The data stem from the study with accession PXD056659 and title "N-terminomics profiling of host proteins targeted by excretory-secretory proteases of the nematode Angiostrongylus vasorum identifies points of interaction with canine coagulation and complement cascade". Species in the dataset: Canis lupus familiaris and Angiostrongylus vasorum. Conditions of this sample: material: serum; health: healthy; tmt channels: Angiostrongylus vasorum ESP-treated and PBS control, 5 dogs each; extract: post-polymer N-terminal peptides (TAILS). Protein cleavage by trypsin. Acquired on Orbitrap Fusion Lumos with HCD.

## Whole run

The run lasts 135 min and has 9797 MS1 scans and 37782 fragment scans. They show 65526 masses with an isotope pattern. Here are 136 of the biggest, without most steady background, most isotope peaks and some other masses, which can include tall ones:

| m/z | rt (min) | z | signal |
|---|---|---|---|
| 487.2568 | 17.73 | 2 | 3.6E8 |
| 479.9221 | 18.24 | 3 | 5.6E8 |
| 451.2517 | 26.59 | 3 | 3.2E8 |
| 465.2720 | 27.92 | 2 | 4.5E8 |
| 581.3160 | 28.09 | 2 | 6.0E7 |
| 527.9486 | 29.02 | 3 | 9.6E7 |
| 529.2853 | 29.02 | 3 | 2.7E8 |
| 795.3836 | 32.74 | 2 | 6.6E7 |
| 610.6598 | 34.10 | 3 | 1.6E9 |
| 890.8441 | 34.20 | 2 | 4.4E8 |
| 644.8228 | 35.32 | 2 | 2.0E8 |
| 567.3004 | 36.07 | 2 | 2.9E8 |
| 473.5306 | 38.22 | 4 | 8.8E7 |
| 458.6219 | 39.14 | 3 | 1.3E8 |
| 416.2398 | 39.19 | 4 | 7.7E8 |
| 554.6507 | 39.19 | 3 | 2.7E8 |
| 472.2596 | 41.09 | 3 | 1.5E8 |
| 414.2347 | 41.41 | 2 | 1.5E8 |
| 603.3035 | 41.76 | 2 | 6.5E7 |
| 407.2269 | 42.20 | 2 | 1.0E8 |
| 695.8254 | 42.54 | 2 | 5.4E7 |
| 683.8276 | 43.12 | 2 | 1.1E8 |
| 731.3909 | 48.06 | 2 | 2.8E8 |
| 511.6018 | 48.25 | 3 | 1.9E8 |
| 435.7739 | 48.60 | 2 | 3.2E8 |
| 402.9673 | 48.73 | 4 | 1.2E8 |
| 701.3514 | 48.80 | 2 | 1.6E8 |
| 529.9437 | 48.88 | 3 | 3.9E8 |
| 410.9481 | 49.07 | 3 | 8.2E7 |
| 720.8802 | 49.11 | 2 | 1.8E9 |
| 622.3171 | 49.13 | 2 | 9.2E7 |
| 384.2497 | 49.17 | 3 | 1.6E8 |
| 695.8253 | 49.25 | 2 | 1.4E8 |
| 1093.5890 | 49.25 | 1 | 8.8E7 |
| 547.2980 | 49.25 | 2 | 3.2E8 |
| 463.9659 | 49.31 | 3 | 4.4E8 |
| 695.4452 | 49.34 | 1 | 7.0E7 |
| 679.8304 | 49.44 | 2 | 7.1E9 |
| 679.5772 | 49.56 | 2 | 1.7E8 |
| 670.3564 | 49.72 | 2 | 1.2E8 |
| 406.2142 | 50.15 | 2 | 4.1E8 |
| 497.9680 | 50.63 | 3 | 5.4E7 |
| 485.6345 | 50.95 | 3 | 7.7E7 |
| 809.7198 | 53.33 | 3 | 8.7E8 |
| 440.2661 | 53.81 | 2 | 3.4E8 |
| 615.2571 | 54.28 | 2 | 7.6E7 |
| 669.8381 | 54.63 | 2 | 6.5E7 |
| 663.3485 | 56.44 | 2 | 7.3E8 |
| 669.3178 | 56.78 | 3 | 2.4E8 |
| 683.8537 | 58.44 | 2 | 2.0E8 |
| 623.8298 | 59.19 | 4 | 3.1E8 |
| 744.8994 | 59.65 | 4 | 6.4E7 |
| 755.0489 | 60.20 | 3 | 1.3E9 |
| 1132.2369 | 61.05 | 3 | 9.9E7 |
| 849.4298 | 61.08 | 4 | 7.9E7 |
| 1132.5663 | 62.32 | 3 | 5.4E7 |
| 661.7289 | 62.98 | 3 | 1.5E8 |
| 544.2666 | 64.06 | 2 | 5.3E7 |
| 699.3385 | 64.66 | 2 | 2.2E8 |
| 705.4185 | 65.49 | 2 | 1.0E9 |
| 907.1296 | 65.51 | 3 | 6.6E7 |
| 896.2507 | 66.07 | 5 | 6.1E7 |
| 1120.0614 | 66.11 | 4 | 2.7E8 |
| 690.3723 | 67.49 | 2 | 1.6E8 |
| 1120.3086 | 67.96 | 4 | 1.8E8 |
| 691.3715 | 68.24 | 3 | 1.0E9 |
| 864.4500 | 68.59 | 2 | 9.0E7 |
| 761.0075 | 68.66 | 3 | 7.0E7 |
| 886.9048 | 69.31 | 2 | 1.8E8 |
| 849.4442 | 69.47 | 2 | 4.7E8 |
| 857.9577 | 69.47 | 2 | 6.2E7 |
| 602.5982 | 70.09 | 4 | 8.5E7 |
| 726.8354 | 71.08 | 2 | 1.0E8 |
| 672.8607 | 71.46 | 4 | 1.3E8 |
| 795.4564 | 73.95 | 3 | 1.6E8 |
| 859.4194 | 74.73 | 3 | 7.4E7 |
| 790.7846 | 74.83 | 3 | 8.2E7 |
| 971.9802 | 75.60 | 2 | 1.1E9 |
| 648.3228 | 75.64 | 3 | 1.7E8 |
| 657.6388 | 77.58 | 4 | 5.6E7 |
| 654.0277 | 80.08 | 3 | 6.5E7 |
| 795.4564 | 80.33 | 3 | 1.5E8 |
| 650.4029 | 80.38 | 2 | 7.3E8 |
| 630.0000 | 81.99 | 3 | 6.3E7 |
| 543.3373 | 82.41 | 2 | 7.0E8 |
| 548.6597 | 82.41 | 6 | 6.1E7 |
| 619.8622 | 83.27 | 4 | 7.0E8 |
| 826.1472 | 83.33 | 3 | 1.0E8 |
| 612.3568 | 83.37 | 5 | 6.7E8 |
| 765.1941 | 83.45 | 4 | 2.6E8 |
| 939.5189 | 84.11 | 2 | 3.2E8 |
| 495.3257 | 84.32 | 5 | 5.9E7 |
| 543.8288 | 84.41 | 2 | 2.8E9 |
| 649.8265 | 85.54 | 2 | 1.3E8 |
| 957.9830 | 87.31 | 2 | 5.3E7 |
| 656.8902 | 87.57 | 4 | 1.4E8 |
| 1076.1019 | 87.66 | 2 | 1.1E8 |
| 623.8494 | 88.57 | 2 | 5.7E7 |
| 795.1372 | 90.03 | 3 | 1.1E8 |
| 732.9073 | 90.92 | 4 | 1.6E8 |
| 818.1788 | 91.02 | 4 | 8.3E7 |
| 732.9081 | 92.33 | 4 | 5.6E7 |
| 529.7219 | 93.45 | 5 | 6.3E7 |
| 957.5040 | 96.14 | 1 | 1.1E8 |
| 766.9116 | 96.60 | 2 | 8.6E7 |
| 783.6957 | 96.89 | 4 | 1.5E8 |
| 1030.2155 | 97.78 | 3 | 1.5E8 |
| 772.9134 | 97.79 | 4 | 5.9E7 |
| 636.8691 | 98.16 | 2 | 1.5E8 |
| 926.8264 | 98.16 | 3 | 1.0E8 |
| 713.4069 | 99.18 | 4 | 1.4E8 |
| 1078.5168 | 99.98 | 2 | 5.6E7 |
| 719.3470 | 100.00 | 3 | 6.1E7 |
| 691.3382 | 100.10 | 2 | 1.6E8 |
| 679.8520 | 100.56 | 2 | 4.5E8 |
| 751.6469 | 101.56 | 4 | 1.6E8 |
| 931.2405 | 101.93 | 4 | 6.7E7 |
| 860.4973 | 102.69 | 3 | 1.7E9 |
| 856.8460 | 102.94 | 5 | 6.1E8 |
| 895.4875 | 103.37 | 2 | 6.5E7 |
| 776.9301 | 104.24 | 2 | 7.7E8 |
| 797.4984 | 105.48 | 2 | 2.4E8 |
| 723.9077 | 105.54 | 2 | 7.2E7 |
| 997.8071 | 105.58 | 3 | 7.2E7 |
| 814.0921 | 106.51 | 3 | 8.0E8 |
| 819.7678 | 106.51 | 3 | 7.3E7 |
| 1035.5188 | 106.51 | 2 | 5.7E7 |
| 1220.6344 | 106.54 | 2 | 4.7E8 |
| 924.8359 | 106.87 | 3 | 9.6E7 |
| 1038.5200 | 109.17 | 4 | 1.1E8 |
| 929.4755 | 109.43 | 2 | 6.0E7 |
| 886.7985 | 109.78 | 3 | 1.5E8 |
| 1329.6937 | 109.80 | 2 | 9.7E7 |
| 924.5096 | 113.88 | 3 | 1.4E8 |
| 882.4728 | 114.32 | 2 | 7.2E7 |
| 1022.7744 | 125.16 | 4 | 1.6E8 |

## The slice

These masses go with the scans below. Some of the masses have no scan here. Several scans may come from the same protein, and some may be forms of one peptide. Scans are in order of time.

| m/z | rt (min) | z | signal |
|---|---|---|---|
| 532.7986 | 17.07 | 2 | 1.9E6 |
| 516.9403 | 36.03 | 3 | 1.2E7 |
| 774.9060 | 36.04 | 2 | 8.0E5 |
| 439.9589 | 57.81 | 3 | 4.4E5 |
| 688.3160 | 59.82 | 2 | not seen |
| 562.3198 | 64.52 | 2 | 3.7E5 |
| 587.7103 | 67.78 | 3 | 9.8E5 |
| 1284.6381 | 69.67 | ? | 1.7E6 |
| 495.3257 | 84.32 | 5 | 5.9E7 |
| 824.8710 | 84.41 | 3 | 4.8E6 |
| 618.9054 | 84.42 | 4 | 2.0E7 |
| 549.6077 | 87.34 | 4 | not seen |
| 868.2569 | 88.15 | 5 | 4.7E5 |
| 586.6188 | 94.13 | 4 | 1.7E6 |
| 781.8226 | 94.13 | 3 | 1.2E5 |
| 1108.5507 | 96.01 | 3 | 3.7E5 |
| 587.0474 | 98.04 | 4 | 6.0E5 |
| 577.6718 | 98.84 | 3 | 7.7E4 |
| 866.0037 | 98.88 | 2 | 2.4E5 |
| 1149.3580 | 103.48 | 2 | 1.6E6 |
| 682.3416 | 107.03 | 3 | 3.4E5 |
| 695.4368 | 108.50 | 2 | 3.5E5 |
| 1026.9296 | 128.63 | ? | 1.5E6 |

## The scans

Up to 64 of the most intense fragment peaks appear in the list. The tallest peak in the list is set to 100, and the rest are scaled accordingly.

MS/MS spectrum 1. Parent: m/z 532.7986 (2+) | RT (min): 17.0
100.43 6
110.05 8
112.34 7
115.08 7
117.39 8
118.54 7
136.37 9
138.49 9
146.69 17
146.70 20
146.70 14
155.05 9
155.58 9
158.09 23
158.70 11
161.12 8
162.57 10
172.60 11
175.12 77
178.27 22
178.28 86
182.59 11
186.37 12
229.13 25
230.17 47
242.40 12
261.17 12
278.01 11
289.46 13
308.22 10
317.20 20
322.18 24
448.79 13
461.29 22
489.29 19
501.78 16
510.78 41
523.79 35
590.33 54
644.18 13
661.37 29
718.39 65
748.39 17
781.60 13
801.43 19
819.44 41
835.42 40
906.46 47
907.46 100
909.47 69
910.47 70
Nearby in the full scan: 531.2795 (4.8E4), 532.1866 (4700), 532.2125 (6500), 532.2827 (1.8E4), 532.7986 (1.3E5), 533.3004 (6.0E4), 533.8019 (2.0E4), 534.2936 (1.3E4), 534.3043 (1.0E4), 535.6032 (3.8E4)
Matched peaks:
175.12	y1 +R
748.39	y8
317.20	b1 +(tmt)-S
489.29	b3 +TA
590.33	b4 +T
661.37	b5 +A
718.39	b6 +G
819.44	b7 +T
158.09	y1-NH3
229.13	y2-NH3
801.43	b7-H2O
461.29	a3
523.79	precursor-H2O++
230.17	intact tag
Match: (tmt)-STATAGTAR (confidence 0.99)
From: Complement C5 (C5, A0A8I3NVC1, Canis lupus)

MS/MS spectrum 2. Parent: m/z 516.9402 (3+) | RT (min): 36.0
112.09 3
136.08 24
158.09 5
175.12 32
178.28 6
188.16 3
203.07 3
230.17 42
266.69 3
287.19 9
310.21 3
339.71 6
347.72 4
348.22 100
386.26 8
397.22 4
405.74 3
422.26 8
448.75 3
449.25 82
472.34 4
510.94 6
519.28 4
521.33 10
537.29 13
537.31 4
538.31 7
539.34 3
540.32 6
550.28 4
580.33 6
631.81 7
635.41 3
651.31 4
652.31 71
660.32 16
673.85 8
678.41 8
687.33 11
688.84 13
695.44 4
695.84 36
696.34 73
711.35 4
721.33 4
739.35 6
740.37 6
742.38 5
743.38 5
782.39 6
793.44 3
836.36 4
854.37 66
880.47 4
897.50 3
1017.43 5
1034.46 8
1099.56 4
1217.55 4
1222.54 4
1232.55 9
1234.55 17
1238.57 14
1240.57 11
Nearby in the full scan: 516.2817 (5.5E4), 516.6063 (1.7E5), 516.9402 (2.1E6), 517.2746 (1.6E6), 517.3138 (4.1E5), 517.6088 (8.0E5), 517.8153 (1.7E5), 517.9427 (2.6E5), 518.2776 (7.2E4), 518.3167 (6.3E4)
Matched peaks:
175.12	y1 +R
266.69	y2++ +K(tmt)
695.44	y3 +Y
348.22	y3++
405.74	y4++ +D
897.50	y5 +S
449.25	y5++
1099.56	y7 +SD
550.28	y7++
631.81	y8++ +Y
287.19	b1 +(tmt)-G
537.29	b3 +YS
652.31	b4 +D
739.35	b5 +S
854.37	b6 +D
1017.43	b7 +Y
158.09	y1-NH3
678.41	y3-NH3
339.71	y3-NH3++
793.44	y4-NH3
397.22	y4-NH3++
880.47	y5-NH3
519.28	b3-H2O
721.33	b5-H2O
836.36	b6-H2O
422.26	a2
711.35	a5
510.94	precursor-H2O+++
203.07	SD internal
521.33	YK(tmt) internal
112.09	Imm-R-NH3
136.08	Imm-Y
230.17	intact tag
Match: (tmt)-GYSDSDYK(tmt)R (confidence 0.99)
From: Complement C5 (C5, A0A8I3NVC1, Canis lupus)

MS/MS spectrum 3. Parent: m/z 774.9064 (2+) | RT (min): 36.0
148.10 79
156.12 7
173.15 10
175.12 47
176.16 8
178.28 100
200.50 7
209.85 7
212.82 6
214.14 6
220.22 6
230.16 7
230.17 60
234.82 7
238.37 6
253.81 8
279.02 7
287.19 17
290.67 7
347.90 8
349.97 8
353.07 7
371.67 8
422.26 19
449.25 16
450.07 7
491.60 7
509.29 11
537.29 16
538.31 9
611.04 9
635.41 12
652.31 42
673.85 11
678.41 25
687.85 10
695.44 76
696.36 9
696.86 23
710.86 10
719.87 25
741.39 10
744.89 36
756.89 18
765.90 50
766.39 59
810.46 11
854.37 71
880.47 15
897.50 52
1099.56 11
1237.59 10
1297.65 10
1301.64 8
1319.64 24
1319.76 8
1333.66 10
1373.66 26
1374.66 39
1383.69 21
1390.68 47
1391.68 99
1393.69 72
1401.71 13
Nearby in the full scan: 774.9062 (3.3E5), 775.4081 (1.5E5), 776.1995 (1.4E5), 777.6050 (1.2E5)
Same neutral mass as scan 2, in a different charge state and at about the same time. Shared peaks include scan 2's b3, b4, b6, y1, y3, y5, y5++ and y7.
Matched peaks:
175.12	y1 +R
695.44	y3 +YK(tmt)
810.46	y4 +D
897.50	y5 +S
449.25	y5++
1099.56	y7 +SD
287.19	b1 +(tmt)-G
537.29	b3 +YS
652.31	b4 +D
854.37	b6 +SD
687.85	b8++ +YK(tmt)
678.41	y3-NH3
880.47	y5-NH3
422.26	a2
509.29	a3
765.90	precursor-H2O++
766.39	precursor-NH3++
230.17	intact tag
Match: (tmt)-GYSDSDYK(tmt)R (confidence 0.99)
From: Complement C5 (C5, A0A8I3NVC1, Canis lupus)

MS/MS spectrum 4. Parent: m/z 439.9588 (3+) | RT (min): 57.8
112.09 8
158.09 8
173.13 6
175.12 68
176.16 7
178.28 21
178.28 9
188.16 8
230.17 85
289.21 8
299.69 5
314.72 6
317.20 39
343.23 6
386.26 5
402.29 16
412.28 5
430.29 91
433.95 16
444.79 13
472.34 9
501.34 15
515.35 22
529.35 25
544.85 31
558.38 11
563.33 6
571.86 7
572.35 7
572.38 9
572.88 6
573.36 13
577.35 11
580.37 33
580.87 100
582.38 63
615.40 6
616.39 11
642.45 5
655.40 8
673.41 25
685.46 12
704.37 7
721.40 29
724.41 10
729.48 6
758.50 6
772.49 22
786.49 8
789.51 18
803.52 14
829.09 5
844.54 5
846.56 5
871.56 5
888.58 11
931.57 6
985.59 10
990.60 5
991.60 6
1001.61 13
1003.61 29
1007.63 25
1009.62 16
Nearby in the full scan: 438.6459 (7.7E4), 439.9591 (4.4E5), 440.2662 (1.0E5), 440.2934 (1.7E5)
Matched peaks:
175.12	y1 +R
789.51	y5
888.58	y6 +V
444.79	y6++
501.34	y7++ +I
317.20	b1 +(tmt)-S
430.29	b2 +I
529.35	b3 +V
616.39	b4 +S
673.41	b5 +G
786.49	b6 +L
572.38	b7++ +K(tmt)
158.09	y1-NH3
515.35	y2-NH3
314.72	y3-NH3++
685.46	y4-NH3
343.23	y4-NH3++
772.49	y5-NH3
386.26	y5-H2O++
871.56	y6-NH3
412.28	b2-H2O
655.40	b5-H2O
289.21	a1
402.29	a2
758.50	a6
433.95	precursor-H2O+++
615.40	SGLK(tmt) internal
112.09	Imm-R-NH3
230.17	intact tag
Match: (tmt)-SIVSGLK(tmt)R (confidence 0.99)
From: Complement C5 (C5, A0A8I3NVC1, Canis lupus)

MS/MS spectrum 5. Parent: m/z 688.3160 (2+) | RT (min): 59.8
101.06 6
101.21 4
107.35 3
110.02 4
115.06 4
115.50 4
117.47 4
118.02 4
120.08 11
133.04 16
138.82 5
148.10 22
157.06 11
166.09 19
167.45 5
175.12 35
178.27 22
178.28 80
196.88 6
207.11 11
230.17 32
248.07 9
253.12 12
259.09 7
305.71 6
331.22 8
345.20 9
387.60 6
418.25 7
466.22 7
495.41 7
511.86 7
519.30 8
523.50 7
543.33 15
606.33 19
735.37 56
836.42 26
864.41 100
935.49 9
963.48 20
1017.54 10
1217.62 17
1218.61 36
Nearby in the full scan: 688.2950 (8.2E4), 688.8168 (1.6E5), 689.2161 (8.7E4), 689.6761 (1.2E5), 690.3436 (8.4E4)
Matched peaks:
166.09	y1 +F
253.12	y2 +S
331.22	b1 +(tmt)-T
418.25	b2 +S
519.30	b3 +T
606.33	b4 +S
735.37	b5 +E
864.41	b6 +E
963.48	b7 +V
836.42	a6
935.49	a7
120.08	Imm-F
133.04	Imm-C(cam)
230.17	intact tag
Match: (tmt)-TSTSEEVC(cam)SF (confidence 0.99)
From: Complement C5 (C5, A0A8I3NVC1, Canis lupus)

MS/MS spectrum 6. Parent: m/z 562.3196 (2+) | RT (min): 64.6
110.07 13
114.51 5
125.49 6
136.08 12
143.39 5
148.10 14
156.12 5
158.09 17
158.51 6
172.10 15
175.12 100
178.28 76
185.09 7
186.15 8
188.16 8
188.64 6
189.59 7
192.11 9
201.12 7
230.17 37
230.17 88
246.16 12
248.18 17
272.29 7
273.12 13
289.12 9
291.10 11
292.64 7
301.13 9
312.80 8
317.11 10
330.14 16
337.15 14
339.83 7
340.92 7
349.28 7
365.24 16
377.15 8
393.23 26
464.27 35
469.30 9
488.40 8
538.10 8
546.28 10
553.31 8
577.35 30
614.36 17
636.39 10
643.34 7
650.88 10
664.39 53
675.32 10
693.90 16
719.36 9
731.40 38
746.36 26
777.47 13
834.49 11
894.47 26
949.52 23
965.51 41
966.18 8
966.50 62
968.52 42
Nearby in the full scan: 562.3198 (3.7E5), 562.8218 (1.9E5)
Matched peaks:
175.12	y1 +R
731.40	y7
393.23	b1 +(tmt)-Y
464.27	b2 +A
577.35	b3 +L
664.39	b4 +S
777.47	b5 +L
834.49	b6 +G
949.52	b7 +D
158.09	y1-NH3
273.12	y2-NH3
330.14	y3-NH3
643.34	y6-NH3
365.24	a1
636.39	a4
553.31	precursor-H2O++
136.08	Imm-Y
230.17	intact tag
Match: (tmt)-YALSLGDR (confidence 0.99)
From: Complement C5 (C5, A0A8I3NVC1, Canis lupus)

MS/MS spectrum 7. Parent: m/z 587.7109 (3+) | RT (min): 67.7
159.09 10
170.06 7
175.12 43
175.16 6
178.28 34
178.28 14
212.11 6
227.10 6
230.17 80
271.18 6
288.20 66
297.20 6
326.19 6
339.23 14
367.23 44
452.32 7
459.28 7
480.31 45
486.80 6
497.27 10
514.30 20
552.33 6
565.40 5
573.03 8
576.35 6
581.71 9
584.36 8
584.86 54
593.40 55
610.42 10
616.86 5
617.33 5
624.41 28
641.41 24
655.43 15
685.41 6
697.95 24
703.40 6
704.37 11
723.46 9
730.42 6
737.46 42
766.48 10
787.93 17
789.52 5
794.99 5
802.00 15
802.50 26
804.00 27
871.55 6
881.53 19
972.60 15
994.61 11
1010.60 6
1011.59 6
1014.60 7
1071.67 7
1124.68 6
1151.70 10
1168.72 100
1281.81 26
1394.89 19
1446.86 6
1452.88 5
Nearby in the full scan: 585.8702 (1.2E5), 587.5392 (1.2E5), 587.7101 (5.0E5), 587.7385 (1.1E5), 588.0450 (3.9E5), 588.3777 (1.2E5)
Matched peaks:
175.12	y1 +R
288.20	y2 +I
514.30	y4 +PE
871.55	y5 +K(tmt)
972.60	y6 +T
486.80	y6++
1071.67	y7 +V
1168.72	y8 +P
584.86	y8++
1281.81	y9 +L
641.41	y9++
1394.89	y10 +L
697.95	y10++
367.23	b1 +(tmt)-H
480.31	b2 +L
593.40	b3 +L
297.20	b3++
789.52	b5 +PV
624.41	b7++ +TK(tmt)
737.46	b9++ +PE
271.18	y2-NH3
497.27	y4-NH3
1151.70	y8-NH3
576.35	y8-NH3++
339.23	a1
452.32	a2
565.40	a3
581.71	precursor-H2O+++
227.10	PE internal
584.36	K(tmt)PE internal
655.43	PVTK(tmt) internal
685.41	TK(tmt)PE internal
881.53	PVTK(tmt)PE internal
230.17	intact tag
Match: (tmt)-HLLPVTK(tmt)PEIR (confidence 0.99)
From: Complement C5 (C5, A0A8I3NVC1, Canis lupus)

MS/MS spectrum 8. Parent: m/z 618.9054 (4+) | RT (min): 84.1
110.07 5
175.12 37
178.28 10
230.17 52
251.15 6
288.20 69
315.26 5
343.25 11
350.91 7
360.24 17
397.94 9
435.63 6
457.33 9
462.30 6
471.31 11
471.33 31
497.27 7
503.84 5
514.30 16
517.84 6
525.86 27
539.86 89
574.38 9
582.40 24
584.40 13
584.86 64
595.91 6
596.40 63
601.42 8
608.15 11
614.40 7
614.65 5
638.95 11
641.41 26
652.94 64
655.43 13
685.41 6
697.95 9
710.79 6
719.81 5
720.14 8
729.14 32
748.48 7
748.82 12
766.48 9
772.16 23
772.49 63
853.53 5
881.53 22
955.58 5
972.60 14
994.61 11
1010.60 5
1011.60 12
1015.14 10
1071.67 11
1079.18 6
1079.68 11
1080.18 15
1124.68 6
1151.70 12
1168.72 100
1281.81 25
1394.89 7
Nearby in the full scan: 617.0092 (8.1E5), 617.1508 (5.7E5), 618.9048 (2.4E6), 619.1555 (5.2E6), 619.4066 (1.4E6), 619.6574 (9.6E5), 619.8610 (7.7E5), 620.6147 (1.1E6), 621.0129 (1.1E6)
Compared with scan 7, the neutral mass is about 711.48 Da heavier. The peaks in common include scan 7's y6, y7, y8, y8++, y9, y9++, y10 and y10++. Moved by the same mass, divided by the ion's charge: scan 7's b3++ to 652.94 (b7++ here).
Matched peaks:
175.12	y1 +R
288.20	y2 +I
514.30	y4 +PE
972.60	y6 +TK(tmt)
1071.67	y7 +V
1168.72	y8 +P
584.86	y8++
1281.81	y9 +L
641.41	y9++
1394.89	y10 +L
697.95	y10++
766.48	y11++ +H
710.79	y14+++ +QIK(tmt)
343.25	b1 +(tmt)-L
471.31	b2 +Q
584.40	b3 +I
471.33	b4++ +K(tmt)
539.86	b5++ +H
360.24	b5+++
596.40	b6++ +L
397.94	b6+++
652.94	b7++ +L
435.63	b7+++
729.14	b13+++
497.27	y4-NH3
955.58	y6-NH3
1151.70	y8-NH3
315.26	a1
614.40	precursor-H2O++++
614.65	precursor-NH3++++
251.15	HL internal
655.43	PVTK(tmt) internal
685.41	TK(tmt)PE internal
881.53	PVTK(tmt)PE internal
110.07	Imm-H
230.17	intact tag
Match: (tmt)-LQIK(tmt)HLLPVTK(tmt)PEIR (confidence 0.99)
From: Complement C5 (C5, A0A8I3NVC1, Canis lupus)

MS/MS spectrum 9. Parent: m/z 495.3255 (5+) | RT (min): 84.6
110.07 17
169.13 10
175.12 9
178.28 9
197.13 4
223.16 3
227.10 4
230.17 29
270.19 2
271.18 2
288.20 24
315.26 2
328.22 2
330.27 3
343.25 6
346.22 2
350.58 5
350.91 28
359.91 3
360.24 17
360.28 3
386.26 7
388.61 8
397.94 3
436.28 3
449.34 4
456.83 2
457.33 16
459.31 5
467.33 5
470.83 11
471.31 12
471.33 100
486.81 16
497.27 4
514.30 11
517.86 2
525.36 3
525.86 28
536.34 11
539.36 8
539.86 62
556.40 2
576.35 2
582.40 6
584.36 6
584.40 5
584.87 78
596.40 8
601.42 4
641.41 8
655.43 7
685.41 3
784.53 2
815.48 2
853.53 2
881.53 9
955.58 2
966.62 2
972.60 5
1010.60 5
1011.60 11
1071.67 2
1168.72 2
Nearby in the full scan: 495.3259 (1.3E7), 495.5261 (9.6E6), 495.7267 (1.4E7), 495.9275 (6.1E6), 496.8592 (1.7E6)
The same neutral mass as scan 8, at another charge and at about the same time. The peaks in common include scan 8's y1, y2, y4, y6, y7, y8, y8++ and y9++.
Matched peaks:
175.12	y1 +R
288.20	y2 +I
514.30	y4 +PE
436.28	y5++ +K(tmt)
972.60	y6 +T
486.81	y6++
1071.67	y7 +V
536.34	y7++
1168.72	y8 +P
584.87	y8++
641.41	y9++ +L
343.25	b1 +(tmt)-L
471.31	b2 +Q
584.40	b3 +I
471.33	b4++ +K(tmt)
539.86	b5++ +H
360.24	b5+++
596.40	b6++ +L
397.94	b6+++
270.19	y2-H2O
271.18	y2-NH3
497.27	y4-NH3
955.58	y6-NH3
576.35	y8-NH3++
315.26	a1
556.40	a3
169.13	PV-CO internal
197.13	PV internal
227.10	PE internal
459.31	TK(tmt) internal
584.36	K(tmt)PE internal
655.43	PVTK(tmt) internal
685.41	TK(tmt)PE internal
881.53	PVTK(tmt)PE internal
110.07	Imm-H
230.17	intact tag
Match: (tmt)-LQIK(tmt)HLLPVTK(tmt)PEIR (confidence 0.99)
From: Complement C5 (C5, A0A8I3NVC1, Canis lupus)

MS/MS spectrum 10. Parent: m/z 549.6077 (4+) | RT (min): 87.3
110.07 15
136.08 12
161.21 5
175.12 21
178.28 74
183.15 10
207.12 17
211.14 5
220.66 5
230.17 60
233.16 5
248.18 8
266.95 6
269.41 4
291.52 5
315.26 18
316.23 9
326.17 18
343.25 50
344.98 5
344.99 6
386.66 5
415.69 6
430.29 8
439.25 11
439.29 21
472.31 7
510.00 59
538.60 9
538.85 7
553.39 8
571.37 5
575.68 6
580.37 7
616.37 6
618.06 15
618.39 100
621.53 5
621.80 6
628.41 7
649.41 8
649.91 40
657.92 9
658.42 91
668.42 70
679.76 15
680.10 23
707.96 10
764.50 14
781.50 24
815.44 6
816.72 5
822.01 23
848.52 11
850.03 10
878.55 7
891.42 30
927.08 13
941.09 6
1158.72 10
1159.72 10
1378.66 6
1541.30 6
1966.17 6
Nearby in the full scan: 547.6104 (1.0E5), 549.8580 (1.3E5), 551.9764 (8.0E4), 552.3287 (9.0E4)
Matched peaks:
175.12	y1 +R
316.23	y3++ +VK(tmt)
658.42	y7++
439.29	y7+++
707.96	y8++ +V
472.31	y8+++
764.50	y9++ +L
510.00	y9+++
822.01	y10++ +D
878.55	y11++ +L
927.08	y12++ +P
618.39	y12+++
343.25	b1 +(tmt)-I
553.39	b3 +PL
668.42	b4 +D
781.50	b5 +L
649.41	y7-H2O++
649.91	y7-NH3++
315.26	a1
183.15	PL-CO internal
211.14	PL internal
326.17	PLD internal
439.25	PLDL internal
230.17	intact tag
Match: (tmt)-IPLDLVPK(tmt)TEVK(tmt)R (confidence 0.99)
From: Complement C5 (C5, A0A8I3NVC1, Canis lupus)

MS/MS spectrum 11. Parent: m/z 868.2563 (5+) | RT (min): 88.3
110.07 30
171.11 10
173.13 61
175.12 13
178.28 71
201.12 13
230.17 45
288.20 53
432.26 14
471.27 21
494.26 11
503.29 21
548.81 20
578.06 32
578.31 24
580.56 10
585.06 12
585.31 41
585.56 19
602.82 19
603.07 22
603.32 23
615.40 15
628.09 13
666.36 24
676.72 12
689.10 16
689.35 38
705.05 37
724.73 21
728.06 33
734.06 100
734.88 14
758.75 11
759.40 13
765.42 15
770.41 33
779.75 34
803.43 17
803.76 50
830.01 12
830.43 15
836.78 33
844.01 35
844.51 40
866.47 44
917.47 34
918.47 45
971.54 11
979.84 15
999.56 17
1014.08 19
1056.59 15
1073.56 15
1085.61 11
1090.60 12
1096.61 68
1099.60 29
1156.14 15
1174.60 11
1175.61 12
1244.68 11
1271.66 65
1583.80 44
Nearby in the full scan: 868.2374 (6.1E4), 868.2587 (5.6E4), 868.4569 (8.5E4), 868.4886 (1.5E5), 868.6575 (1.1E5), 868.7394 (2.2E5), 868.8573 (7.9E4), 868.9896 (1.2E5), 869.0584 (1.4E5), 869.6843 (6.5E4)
Matched peaks:
175.12	y1 +R
288.20	y2 +L
759.40	y6
830.43	y7 +A
917.47	y8 +S
1073.56	y10 +GV
1174.60	y11 +T
1271.66	y12 +P
705.05	b14+++
734.06	b15+++ +S
779.75	b16+++ +H
803.43	b17+++ +A
918.47	b20+++ +VMD
110.07	Imm-H
230.17	intact tag
1175.61	y11 iso1
Match: (tmt)-ASYK(tmt)PSK(tmt)EESSSGSSHAVMDISLPTGVSANIEDLR (confidence 0.90)
From: Complement C5 (C5, A0A8I3NVC1, Canis lupus)

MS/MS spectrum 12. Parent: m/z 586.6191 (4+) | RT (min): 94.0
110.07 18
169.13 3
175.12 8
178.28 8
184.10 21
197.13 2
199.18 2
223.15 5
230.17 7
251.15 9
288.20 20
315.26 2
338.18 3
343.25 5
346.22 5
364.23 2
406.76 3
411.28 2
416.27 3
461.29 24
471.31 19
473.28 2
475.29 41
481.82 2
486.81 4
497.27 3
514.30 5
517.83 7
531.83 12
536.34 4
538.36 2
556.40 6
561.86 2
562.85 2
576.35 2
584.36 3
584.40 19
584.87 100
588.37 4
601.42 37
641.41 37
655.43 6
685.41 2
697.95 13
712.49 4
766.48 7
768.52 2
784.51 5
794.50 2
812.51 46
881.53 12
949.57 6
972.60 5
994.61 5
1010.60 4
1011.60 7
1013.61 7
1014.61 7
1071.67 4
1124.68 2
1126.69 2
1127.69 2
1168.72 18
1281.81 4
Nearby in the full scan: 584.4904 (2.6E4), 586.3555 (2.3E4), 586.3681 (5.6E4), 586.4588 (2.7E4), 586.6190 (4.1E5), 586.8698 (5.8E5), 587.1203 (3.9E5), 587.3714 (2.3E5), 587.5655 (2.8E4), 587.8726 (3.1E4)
Against scan 9, the neutral mass is about 129.14 Da lighter. Shared peaks include scan 9's y4, y6, y6++, y7, y7++, y8, y8++ and y9++. Shifted by that mass, divided by the ion's charge: that scan's b4++ to 406.76, b5++ to 475.29, b6++ to 531.83.
Matched peaks:
175.12	y1 +R
288.20	y2 +I
514.30	y4 +PE
972.60	y6 +TK(tmt)
486.81	y6++
1071.67	y7 +V
536.34	y7++
1168.72	y8 +P
584.87	y8++
1281.81	y9 +L
641.41	y9++
697.95	y10++ +L
766.48	y11++ +H
343.25	b1 +(tmt)-L
471.31	b2 +Q
584.40	b3 +I
812.51	b4 +K(succ)
406.76	b4++
949.57	b5 +H
475.29	b5++
531.83	b6++ +L
588.37	b7++ +L
497.27	y4-NH3
576.35	y8-NH3++
794.50	b4-H2O
315.26	a1
556.40	a3
784.51	a4
169.13	PV-CO internal
197.13	PV internal
223.15	HL-CO internal
251.15	HL internal
364.23	HLL internal
461.29	HLLP internal
584.36	K(tmt)PE internal
655.43	PVTK(tmt) internal
685.41	TK(tmt)PE internal
881.53	PVTK(tmt)PE internal
110.07	Imm-H
230.17	intact tag
Match: (tmt)-LQIK(succ)HLLPVTK(tmt)PEIR (confidence 0.90)
From: Complement C5 (C5, A0A8I3NVC1, Canis lupus)

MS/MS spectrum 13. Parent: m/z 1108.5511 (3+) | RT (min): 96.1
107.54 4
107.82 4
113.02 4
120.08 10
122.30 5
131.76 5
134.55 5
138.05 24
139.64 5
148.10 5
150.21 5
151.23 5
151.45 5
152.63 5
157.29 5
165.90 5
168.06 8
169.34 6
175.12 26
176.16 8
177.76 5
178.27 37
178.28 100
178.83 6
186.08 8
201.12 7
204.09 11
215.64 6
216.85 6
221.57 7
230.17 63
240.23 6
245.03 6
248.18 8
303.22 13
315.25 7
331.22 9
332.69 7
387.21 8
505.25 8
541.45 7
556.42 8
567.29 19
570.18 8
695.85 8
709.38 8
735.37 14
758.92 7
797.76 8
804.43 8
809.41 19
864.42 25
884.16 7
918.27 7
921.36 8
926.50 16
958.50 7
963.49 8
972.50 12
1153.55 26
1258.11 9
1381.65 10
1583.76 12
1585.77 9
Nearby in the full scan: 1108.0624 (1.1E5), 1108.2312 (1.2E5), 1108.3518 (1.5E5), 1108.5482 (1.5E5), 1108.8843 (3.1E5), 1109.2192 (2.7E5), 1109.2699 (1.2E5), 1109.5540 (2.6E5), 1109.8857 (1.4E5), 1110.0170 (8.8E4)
Compared with scan 5, the neutral mass is about 1948.01 Da heavier. Shared peaks include that scan's b1, b5, b6 and b7.
Matched peaks:
175.12	y1 +R
567.29	y5
809.41	y7 +IE
1153.55	y10 +TQD
1381.65	y12 +ID
926.50	y14++ +LK(tmt)
331.22	b1 +(tmt)-T
735.37	b5
864.42	b6 +E
963.49	b7 +V
1258.11	b18++
303.22	a1
120.08	Imm-F
230.17	intact tag
Match: (tmt)-TSTSEEVC(cam)SFDLK(tmt)IDTQDIEASSFR (confidence 0.90)
From: Complement C5 (C5, A0A8I3NVC1, Canis lupus)

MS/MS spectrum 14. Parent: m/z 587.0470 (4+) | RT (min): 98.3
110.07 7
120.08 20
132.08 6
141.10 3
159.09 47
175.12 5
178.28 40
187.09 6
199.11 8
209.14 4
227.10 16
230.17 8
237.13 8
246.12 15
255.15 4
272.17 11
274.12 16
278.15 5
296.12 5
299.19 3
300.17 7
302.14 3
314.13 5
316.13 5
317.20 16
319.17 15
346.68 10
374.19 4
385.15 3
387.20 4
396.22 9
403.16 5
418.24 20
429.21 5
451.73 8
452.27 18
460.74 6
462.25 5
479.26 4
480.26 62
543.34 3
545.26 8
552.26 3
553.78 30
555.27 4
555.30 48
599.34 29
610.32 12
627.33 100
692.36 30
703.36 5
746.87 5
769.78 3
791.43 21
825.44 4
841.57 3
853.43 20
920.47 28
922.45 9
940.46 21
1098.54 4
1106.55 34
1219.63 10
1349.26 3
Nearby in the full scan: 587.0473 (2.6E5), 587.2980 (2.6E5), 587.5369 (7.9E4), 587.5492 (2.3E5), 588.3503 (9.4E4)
Matched peaks:
175.12	y1 +R
319.17	y3 +SG
418.24	y4 +V
555.30	y5 +H
278.15	y5++
692.36	y6 +H
346.68	y6++
791.43	y7 +V
396.22	y7++
920.47	y8 +E
460.74	y8++
1106.55	y9 +W
553.78	y9++
1219.63	y10 +L
610.32	y10++
703.36	y11++ +W
746.87	y12++ +S
317.20	b1 +(tmt)-S
480.26	b2 +Y
627.33	b3 +F
853.43	b5 +PE
940.46	b6 +S
302.14	y3-NH3
451.73	y8-H2O++
545.26	y9-NH3++
462.25	b2-H2O
922.45	b6-H2O
452.27	a2
599.34	a3
825.44	a5
199.11	PE-CO internal
209.14	VH-CO internal
227.10	PE internal
237.13	VH internal
246.12	SW-CO internal
272.17	WL-CO internal
274.12	SW internal
296.12	PES-H2O internal
300.17	WL internal
314.13	PES internal
316.13	WE internal
374.19	VHH internal
385.15	ESW-H2O internal
387.20	SWL internal
403.16	ESW internal
429.21	LWE internal
552.26	WEVH internal
110.07	Imm-H
120.08	Imm-F
159.09	Imm-W
230.17	intact tag
Match: (tmt)-SYFPESWLWEVHHVSGR (confidence 0.99)
From: Complement C5 (C5, A0A8I3NVC1, Canis lupus)

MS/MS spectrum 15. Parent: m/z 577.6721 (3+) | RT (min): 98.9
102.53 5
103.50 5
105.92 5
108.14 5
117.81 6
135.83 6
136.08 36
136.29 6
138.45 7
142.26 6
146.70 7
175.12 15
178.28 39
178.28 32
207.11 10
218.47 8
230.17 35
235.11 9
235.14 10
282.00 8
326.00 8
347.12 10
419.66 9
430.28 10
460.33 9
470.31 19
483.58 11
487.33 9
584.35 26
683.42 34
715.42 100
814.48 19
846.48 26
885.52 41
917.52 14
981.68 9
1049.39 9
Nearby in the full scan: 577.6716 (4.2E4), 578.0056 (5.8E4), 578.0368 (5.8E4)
Matched peaks:
175.12	y1 +R
470.31	y4 +PVV
584.35	y5 +N
683.42	y6 +V
846.48	y7 +Y
917.52	y8 +A
430.28	b2 +(tmt)-LS
715.42	b5 +LGD
814.48	b6 +V
885.52	b7 +A
207.11	AY-CO internal
235.11	AY internal
136.08	Imm-Y
230.17	intact tag
Match: (tmt)-LSLGDVAYVNPVVR (confidence 0.99)
From: Complement C5 (C5, A0A8I3NVC1, Canis lupus)

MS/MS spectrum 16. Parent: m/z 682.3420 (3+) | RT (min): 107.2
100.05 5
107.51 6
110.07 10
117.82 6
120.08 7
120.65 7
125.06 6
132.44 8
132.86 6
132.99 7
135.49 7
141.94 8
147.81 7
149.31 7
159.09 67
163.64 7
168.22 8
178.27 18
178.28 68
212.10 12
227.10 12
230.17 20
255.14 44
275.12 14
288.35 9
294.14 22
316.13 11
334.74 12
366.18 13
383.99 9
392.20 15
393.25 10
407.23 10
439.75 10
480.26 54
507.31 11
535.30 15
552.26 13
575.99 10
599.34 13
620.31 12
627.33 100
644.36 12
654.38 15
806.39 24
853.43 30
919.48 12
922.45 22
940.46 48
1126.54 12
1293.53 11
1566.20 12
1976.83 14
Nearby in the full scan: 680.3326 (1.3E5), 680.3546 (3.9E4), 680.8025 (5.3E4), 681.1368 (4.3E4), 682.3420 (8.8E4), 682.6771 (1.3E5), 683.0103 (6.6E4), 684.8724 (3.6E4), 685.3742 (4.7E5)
Relative to scan 14, the neutral mass is about 300.15 Da lighter. Recurring here: scan 14's b2, b3, b5 and b6. Moved by the same mass: scan 14's y5 to 255.14 (y2 here), y6 to 392.20 (y3 here), y8 to 620.31 (y5 here), y9 to 806.39 (y6 here), y10 to 919.48 (y7 here).
Matched peaks:
255.14	y2 +HV
392.20	y3 +H
620.31	y5 +EV
806.39	y6 +W
919.48	y7 +L
480.26	b2 +(tmt)-SY
627.33	b3 +F
853.43	b5 +PE
940.46	b6 +S
1126.54	b7 +W
922.45	b6-H2O
599.34	a3
227.10	PE internal
275.12	HH internal
316.13	WE internal
366.18	EVH internal
552.26	WEVH internal
110.07	Imm-H
120.08	Imm-F
159.09	Imm-W
230.17	intact tag
Match: (tmt)-SYFPESWLWEVHHV (confidence 0.99)
From: Complement C5 (C5, A0A8I3NVC1, Canis lupus)

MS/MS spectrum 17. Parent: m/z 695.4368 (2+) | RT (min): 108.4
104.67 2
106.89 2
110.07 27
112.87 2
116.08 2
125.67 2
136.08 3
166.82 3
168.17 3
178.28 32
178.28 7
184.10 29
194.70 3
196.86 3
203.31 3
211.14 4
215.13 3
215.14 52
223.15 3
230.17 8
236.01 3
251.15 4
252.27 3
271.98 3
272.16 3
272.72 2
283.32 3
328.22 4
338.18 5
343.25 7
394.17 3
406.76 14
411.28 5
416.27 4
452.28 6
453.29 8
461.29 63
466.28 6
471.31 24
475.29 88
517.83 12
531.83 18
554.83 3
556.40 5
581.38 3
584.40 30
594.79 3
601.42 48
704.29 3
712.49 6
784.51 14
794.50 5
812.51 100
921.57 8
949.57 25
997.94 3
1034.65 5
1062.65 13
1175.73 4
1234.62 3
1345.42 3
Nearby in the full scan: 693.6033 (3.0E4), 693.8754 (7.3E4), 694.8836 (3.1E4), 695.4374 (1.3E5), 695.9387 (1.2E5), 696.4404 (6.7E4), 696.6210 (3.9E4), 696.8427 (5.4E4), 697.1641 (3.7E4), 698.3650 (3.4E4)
Against scan 12, this peptide measures about 953.59 Da lighter. Shared peaks include that scan's b1, b2, b3, b4, b4++, b5, b5++ and b6++. Moved by the same mass: scan 12's y8 to 215.14 (y2 here), y9 to 328.22 (y3 here).
Matched peaks:
215.14	y2 +PV
328.22	y3 +L
343.25	b1 +(tmt)-L
471.31	b2 +Q
584.40	b3 +I
812.51	b4 +K(succ)
406.76	b4++
949.57	b5 +H
475.29	b5++
1062.65	b6 +L
531.83	b6++
1175.73	b7 +L
794.50	b4-H2O
466.28	b5-H2O++
556.40	a3
784.51	a4
921.57	a5
1034.65	a6
211.14	LP internal
223.15	HL-CO internal
251.15	HL internal
461.29	HLLP internal
110.07	Imm-H
230.17	intact tag
Match: (tmt)-LQIK(succ)HLLPV (confidence 0.90)
From: Complement C5 (C5, A0A8I3NVC1, Canis lupus)

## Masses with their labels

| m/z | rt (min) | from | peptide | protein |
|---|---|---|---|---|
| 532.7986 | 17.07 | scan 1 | (tmt)-STATAGTAR | Complement C5 (A0A8I3NVC1) |
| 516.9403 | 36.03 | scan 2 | (tmt)-GYSDSDYK(tmt)R | Complement C5 (A0A8I3NVC1) |
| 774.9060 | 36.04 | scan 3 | (tmt)-GYSDSDYK(tmt)R | Complement C5 (A0A8I3NVC1) |
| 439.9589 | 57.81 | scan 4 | (tmt)-SIVSGLK(tmt)R | Complement C5 (A0A8I3NVC1) |
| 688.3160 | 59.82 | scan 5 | (tmt)-TSTSEEVC(cam)SF | Complement C5 (A0A8I3NVC1) |
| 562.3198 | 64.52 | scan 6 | (tmt)-YALSLGDR | Complement C5 (A0A8I3NVC1) |
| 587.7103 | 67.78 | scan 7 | (tmt)-HLLPVTK(tmt)PEIR | Complement C5 (A0A8I3NVC1) |
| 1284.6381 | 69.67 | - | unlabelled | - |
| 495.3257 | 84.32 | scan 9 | (tmt)-LQIK(tmt)HLLPVTK(tmt)PEIR | Complement C5 (A0A8I3NVC1) |
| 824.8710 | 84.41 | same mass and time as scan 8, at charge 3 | (tmt)-LQIK(tmt)HLLPVTK(tmt)PEIR | Complement C5 (A0A8I3NVC1) |
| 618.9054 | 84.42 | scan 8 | (tmt)-LQIK(tmt)HLLPVTK(tmt)PEIR | Complement C5 (A0A8I3NVC1) |
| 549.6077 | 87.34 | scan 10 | (tmt)-IPLDLVPK(tmt)TEVK(tmt)R | Complement C5 (A0A8I3NVC1) |
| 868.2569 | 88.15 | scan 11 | (tmt)-ASYK(tmt)PSK(tmt)EESSSGSSHAVMDISLPTGVSANIEDLR | Complement C5 (A0A8I3NVC1) |
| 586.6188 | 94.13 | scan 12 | (tmt)-LQIK(succ)HLLPVTK(tmt)PEIR | Complement C5 (A0A8I3NVC1) |
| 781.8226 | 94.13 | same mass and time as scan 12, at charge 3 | (tmt)-LQIK(succ)HLLPVTK(tmt)PEIR | Complement C5 (A0A8I3NVC1) |
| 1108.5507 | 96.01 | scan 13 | (tmt)-TSTSEEVC(cam)SFDLK(tmt)IDTQDIEASSFR | Complement C5 (A0A8I3NVC1) |
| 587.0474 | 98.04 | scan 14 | (tmt)-SYFPESWLWEVHHVSGR | Complement C5 (A0A8I3NVC1) |
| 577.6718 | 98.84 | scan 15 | (tmt)-LSLGDVAYVNPVVR | Complement C5 (A0A8I3NVC1) |
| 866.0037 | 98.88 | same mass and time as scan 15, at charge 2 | (tmt)-LSLGDVAYVNPVVR | Complement C5 (A0A8I3NVC1) |
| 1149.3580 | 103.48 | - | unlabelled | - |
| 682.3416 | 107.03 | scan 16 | (tmt)-SYFPESWLWEVHHV | Complement C5 (A0A8I3NVC1) |
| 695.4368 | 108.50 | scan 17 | (tmt)-LQIK(succ)HLLPV | Complement C5 (A0A8I3NVC1) |
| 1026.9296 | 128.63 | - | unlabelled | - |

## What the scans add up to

- Scans 1, 2, 3, 4, 5, 6, 7, 8, 9, 10, 11, 12, 13, 14, 15, 16 and 17: 14 peptides of Complement C5 (C5, A0A8I3NVC1, Canis lupus). These scans cover residues 751-782, 963-975, 1193-1200, 1207-1214, 1238-1246, 1259-1272, 1368-1401 and 1406-1440 of its 1680 residues.